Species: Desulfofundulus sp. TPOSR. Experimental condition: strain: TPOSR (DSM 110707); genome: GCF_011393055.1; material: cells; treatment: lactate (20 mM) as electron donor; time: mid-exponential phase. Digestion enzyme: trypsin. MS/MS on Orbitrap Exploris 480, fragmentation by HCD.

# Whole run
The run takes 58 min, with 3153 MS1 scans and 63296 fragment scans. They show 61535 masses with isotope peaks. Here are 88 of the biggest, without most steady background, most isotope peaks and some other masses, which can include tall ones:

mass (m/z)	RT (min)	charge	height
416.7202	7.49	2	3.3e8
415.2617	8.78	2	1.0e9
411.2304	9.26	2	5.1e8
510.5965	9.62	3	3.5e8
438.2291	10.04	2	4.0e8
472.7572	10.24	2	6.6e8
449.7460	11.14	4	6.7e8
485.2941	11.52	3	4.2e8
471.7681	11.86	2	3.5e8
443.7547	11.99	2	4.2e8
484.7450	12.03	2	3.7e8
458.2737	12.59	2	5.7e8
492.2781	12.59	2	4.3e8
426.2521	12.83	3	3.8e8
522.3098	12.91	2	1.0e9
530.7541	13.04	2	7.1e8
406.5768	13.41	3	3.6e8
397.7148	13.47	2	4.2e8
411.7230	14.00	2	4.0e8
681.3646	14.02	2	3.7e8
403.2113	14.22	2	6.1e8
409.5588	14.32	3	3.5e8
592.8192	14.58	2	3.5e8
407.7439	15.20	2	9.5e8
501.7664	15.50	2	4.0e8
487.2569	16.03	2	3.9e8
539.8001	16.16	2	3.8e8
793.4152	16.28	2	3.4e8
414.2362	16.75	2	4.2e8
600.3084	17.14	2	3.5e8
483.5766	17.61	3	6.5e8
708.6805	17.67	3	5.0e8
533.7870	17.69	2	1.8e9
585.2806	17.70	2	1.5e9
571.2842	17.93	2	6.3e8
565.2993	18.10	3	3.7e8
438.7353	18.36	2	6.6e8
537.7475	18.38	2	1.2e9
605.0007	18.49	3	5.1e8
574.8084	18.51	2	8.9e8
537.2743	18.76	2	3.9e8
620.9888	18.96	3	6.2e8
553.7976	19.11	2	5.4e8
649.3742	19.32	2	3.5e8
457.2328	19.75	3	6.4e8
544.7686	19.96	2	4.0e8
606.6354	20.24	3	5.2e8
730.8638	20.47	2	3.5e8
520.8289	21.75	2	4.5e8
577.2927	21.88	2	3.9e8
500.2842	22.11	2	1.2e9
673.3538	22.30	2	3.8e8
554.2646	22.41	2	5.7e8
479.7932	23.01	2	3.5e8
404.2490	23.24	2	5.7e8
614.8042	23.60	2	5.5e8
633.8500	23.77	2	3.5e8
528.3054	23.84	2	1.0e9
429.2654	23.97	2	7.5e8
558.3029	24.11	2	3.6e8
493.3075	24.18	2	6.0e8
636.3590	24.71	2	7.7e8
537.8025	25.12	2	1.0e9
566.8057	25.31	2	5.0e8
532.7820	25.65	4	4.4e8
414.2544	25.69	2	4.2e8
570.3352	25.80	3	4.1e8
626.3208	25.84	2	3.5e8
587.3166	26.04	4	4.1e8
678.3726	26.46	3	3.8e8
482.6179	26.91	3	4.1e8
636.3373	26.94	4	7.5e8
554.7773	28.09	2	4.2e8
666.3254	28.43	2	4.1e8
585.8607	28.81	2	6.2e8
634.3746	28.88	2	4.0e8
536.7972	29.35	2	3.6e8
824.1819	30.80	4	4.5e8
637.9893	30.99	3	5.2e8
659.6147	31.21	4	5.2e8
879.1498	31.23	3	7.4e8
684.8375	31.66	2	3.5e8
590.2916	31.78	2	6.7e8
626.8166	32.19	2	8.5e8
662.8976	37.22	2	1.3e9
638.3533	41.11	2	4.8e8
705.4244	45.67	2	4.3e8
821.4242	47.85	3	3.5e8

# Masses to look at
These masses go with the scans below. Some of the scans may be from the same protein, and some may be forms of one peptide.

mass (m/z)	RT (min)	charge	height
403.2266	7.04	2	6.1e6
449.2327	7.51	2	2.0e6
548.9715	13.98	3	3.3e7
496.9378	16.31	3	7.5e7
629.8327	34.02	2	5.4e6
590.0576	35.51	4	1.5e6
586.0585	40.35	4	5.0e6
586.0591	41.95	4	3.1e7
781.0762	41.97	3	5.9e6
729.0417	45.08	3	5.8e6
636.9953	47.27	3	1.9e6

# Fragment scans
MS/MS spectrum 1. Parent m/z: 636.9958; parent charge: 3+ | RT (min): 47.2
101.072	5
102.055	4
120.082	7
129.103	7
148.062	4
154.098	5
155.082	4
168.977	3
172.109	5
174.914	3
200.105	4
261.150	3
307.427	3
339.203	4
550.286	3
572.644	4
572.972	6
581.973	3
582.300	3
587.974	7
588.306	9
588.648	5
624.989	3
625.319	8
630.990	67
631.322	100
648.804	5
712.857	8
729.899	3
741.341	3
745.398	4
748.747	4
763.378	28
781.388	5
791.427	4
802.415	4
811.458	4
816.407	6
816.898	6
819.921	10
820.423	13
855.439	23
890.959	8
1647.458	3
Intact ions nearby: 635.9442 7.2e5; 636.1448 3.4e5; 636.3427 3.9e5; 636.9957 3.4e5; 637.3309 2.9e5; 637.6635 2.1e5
Peptide call: QAAITKEISEIVGGAAALE + a calcium ion in place of two protons (+37.947 Da) (site open)
How sure: low, 40%
Annotated peaks:
y1	148.062
y2	261.150
y7	588.306
y14++	712.857
y15++	763.378
y16++	819.921
y17++	855.439
y18++	890.959
b2	200.105
b17-NH3++	816.407
a1	101.072
a2	172.109
p-H2O+++	630.990
p-NH3+++	631.322
imm E	102.055
y16++ isotope	820.423

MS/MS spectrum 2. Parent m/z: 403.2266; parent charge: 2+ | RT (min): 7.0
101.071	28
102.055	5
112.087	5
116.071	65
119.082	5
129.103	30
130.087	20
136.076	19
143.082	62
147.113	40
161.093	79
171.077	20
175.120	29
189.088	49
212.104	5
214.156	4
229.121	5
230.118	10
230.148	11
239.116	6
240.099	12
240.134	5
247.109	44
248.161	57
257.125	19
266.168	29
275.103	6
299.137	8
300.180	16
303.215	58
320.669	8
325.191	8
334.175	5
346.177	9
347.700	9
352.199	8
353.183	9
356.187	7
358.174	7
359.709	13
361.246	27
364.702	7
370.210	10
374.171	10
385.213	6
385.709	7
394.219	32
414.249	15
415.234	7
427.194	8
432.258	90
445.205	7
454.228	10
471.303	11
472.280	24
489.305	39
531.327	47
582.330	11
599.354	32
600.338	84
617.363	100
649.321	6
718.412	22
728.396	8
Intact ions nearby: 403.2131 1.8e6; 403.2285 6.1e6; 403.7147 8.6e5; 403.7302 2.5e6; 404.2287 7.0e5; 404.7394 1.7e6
Peptide call: STQQITK
How sure: high, 99%
Annotated peaks:
y1	147.113
y2	248.161
y3	361.246
y4	489.305
y5	617.363
y6	718.412
y6++	359.709
b2	189.088
b4	445.205
y1-H2O	129.103
y1-NH3	130.087
y2-H2O	230.148
y4-NH3	472.280
y5-H2O	599.354
y5-NH3	600.338
y5-H2O++	300.180
b2-H2O	171.077
b3-H2O	299.137
b4-H2O	427.194
a2	161.093
p-H2O++	394.219
internal QQ	257.125
internal TQQ	358.174
internal QQI	370.210
imm Q	101.071

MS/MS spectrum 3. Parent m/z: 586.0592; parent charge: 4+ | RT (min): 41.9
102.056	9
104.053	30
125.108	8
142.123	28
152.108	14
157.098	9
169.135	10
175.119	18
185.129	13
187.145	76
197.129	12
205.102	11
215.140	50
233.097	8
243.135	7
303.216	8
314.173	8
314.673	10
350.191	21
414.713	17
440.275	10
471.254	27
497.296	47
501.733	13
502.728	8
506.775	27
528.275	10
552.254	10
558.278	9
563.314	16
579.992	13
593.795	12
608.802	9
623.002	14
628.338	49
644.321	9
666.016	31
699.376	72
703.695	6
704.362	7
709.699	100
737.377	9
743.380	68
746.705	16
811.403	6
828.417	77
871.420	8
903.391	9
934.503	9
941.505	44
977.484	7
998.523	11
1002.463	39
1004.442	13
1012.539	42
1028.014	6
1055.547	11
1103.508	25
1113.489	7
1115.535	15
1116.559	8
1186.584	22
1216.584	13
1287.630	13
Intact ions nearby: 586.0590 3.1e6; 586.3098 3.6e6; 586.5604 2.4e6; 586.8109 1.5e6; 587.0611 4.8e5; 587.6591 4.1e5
Peptide call: none found

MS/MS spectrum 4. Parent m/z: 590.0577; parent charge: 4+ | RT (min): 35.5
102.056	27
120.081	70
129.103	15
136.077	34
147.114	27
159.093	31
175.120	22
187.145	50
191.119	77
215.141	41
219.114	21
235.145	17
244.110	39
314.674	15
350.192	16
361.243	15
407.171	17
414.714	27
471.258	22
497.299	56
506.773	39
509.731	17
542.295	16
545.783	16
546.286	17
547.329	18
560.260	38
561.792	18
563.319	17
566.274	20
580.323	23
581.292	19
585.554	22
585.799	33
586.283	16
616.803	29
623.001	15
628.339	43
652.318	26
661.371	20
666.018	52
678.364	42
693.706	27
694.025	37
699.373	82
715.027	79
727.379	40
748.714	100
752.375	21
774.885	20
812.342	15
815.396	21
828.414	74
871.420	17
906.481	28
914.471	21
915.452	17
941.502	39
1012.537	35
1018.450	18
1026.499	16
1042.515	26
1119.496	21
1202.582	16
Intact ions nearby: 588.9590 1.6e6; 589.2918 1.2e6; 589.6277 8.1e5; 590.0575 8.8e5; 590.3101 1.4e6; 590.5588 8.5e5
Peptide call: not identified

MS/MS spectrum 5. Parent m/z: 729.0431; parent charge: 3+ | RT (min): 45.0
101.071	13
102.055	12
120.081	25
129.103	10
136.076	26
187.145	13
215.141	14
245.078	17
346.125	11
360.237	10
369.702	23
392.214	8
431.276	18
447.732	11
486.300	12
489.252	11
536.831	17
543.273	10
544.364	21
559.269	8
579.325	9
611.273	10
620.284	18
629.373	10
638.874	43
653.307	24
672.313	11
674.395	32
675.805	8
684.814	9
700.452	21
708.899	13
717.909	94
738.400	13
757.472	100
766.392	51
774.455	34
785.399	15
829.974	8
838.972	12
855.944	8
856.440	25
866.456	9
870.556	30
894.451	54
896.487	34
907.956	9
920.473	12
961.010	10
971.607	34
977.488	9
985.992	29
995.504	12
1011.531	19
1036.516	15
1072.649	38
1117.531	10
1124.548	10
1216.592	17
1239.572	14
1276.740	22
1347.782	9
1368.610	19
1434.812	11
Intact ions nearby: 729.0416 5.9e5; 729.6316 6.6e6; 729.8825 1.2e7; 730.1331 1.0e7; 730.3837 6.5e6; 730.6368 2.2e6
Peptide call: unknown

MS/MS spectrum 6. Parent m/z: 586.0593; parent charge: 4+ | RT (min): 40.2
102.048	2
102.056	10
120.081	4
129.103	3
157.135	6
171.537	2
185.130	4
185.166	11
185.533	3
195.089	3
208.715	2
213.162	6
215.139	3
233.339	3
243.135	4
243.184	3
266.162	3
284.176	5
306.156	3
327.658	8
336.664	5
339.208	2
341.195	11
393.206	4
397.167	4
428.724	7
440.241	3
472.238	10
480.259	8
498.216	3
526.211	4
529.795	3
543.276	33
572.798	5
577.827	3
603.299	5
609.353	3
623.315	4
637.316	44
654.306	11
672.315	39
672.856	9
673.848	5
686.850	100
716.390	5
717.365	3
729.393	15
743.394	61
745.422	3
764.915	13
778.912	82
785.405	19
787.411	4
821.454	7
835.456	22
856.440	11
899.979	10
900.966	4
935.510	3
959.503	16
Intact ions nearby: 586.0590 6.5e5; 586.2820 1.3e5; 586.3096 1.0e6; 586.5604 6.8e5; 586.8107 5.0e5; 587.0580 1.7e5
Peptide call: unidentified

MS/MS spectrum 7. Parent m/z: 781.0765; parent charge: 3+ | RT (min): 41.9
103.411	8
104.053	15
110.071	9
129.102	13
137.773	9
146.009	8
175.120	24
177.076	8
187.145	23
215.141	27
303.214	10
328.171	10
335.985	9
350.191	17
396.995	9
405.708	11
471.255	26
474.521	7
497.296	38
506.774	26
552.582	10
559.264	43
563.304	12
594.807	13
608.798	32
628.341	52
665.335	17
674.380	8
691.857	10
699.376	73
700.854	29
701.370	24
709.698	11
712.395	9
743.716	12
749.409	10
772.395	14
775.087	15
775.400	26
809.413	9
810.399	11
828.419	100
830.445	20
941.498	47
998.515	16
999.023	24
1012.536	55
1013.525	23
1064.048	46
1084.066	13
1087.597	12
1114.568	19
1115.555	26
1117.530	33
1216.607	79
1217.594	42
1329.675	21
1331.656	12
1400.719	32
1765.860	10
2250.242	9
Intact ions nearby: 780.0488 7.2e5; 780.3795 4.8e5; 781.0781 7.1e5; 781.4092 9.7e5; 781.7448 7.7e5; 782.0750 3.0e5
Peptide call: unidentified

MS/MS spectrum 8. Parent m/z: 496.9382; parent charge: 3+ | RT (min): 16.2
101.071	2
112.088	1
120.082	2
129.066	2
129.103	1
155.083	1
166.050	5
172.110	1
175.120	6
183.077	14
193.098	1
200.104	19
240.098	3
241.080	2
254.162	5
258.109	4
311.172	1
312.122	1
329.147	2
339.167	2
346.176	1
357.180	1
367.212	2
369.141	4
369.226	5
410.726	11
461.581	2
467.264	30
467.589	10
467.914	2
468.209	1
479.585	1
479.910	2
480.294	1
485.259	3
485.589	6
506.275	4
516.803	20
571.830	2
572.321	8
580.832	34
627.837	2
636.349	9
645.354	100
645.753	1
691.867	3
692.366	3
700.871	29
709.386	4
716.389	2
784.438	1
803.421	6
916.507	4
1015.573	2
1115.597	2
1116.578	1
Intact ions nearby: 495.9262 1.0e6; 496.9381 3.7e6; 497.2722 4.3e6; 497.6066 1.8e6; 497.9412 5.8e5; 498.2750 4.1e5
Peptide call: AQEQVLSARPYAR
How sure: high, 99%
Annotated peaks:
y1	175.120
y4	506.275
y6++	367.212
y7++	410.726
y8++	467.264
y9++	516.803
y10++	580.832
y11++	645.354
y12++	709.386
b2	200.104
b3	329.147
y6-NH3	716.389
y7-NH3	803.421
y8-NH3	916.507
y9-NH3	1015.573
y10-H2O++	571.830
y10-NH3++	572.321
y11-H2O++	636.349
y12-NH3++	700.871
b2-NH3	183.077
b3-NH3	312.122
a2	172.110
internal QE-H2O	240.098
internal RP	254.162
internal QE	258.109
internal EQV-H2O	339.167
internal EQV	357.180
imm Q	101.071
imm R-NH3	112.088

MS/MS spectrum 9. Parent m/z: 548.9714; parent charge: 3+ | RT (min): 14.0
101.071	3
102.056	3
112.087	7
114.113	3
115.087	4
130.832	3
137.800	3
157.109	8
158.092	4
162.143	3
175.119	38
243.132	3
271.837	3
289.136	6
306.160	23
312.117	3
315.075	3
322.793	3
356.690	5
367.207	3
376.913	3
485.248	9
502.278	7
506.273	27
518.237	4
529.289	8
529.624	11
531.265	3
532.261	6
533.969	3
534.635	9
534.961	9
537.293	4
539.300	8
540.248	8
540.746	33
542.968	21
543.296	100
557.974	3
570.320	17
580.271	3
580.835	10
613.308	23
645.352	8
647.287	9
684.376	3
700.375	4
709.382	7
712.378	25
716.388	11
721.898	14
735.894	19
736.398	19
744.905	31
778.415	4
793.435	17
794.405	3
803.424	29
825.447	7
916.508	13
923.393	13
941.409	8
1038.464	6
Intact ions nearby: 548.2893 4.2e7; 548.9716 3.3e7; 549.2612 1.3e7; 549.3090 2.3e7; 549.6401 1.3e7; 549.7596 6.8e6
Relative to scan 8, this peptide measures about 156.10 Da heavier. The peaks in common include that scan's y1, y4, y6++, y10++, y11++ and y12++. Shifted by that mass: scan 8's b3 to 485.248 (b4 here).
Peptide call: RAQEQVLSARPYAR
How sure: high, 99%
Annotated peaks:
y1	175.119
y4	506.273
y6++	367.207
y10++	580.835
y11++	645.352
y12++	709.382
y13++	744.905
b4	485.248
b5	613.308
b6	712.378
b6++	356.690
b7	825.447
b10++	570.320
b12++	700.375
b13++	735.894
y1-H2O	157.109
y1-NH3	158.092
y6-NH3	716.388
y7-NH3	803.424
y8-NH3	916.508
y13-NH3++	736.398
a6	684.376
p-H2O+++	542.968
p-NH3+++	543.296
imm Q	101.071
imm E	102.056
imm R-NH3	112.087
Probable second peptide in the scan: RTMEEFER (2+, m/z 549.26): b4 518.237, y4 580.271, b5 647.287, b7 923.393, y7 941.409

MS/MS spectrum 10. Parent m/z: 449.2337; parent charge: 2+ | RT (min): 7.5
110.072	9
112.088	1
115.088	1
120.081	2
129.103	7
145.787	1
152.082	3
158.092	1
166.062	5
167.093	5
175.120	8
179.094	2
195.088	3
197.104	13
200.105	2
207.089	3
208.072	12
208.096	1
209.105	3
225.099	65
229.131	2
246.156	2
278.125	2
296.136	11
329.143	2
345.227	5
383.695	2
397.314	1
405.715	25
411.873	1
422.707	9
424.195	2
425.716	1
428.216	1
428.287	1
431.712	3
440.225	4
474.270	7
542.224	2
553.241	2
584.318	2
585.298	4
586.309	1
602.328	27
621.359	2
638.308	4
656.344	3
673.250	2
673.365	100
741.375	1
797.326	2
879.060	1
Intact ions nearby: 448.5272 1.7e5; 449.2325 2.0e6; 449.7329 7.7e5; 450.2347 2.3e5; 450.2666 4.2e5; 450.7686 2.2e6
Peptide call: SHAQEVAR
How sure: high, 99%
Annotated peaks:
y1	175.120
y2	246.156
y3	345.227
y4	474.270
y5	602.328
y6	673.365
y7++	405.715
b2	225.099
b3	296.136
b4	424.195
b5	553.241
y1-NH3	158.092
y2-NH3	229.131
y5-H2O	584.318
y5-NH3	585.298
y6-NH3	656.344
b2-H2O	207.089
b3-H2O	278.125
a2	197.104
p-H2O++	440.225
internal AQ	200.105
internal HA	209.105
internal AQEV	428.216
imm H	110.072
imm R-NH3	112.088

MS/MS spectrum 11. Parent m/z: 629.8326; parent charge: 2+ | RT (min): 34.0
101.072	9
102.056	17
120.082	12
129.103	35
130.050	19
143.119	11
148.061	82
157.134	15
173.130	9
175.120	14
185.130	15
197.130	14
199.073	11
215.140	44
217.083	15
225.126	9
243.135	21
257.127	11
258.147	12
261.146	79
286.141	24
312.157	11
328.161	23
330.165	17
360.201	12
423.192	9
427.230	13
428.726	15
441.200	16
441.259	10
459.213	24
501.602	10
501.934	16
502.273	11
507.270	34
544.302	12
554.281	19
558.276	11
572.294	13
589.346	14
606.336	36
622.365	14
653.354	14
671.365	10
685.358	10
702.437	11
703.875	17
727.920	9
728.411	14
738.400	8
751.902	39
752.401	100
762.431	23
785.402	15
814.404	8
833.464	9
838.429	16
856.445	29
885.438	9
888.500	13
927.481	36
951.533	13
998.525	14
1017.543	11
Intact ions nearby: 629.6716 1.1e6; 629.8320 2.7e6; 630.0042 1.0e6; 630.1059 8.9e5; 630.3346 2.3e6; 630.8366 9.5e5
Peptide call: EISEIVGGAAALE
How sure: high, 99%
Annotated peaks:
y1	148.061
y2	261.146
b2	243.135
b3	330.165
b4	459.213
b5	572.294
b6	671.365
b8	785.402
b9	856.445
b10	927.481
b11	998.525
y1-H2O	130.050
b2-H2O	225.126
b3-H2O	312.157
b4-H2O	441.200
b5-H2O	554.281
b6-H2O	653.354
b9-H2O	838.429
a1	102.056
a2	215.140
a5	544.302
internal AL-CO	157.134
internal AL	185.130
internal SE-H2O	199.073
internal SE	217.083
internal GGAA	257.127
Probable second peptide in the scan: KIIIVDTTLRDGEQTAGVVFANR (4+, m/z 629.86): y1 175.120, y3 360.201, y4 507.270, y5 606.336, y7 762.431, y8 833.464

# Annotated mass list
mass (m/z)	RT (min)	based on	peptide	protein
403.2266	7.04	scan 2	STQQITK	atpG
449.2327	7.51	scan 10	SHAQEVAR	atpG
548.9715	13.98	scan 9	RAQEQVLSARPYAR	atpG
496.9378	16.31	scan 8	AQEQVLSARPYAR	atpG
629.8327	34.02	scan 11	EISEIVGGAAALE	atpG
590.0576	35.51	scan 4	no label	-
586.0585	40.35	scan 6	no label	-
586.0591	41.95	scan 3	no label	-
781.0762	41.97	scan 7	no label	-
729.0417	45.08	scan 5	no label	-
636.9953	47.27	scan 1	QAAITKEISEIVGGAAALE, carrying a calcium ion in place of two protons (+37.947 Da) at an undetermined site (only a guess)	atpG, if the peptide is right

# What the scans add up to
- Scans 2, 8, 9, 10 and 11: 5 peptides of ATP synthase gamma chain (atpG, A0A1M6HNZ6, Desulfofundulus thermosubterraneus). These scans cover residues 16-22, 34-47, 144-151 and 276-288 of its 288 residues. Scan 1 may belong here too.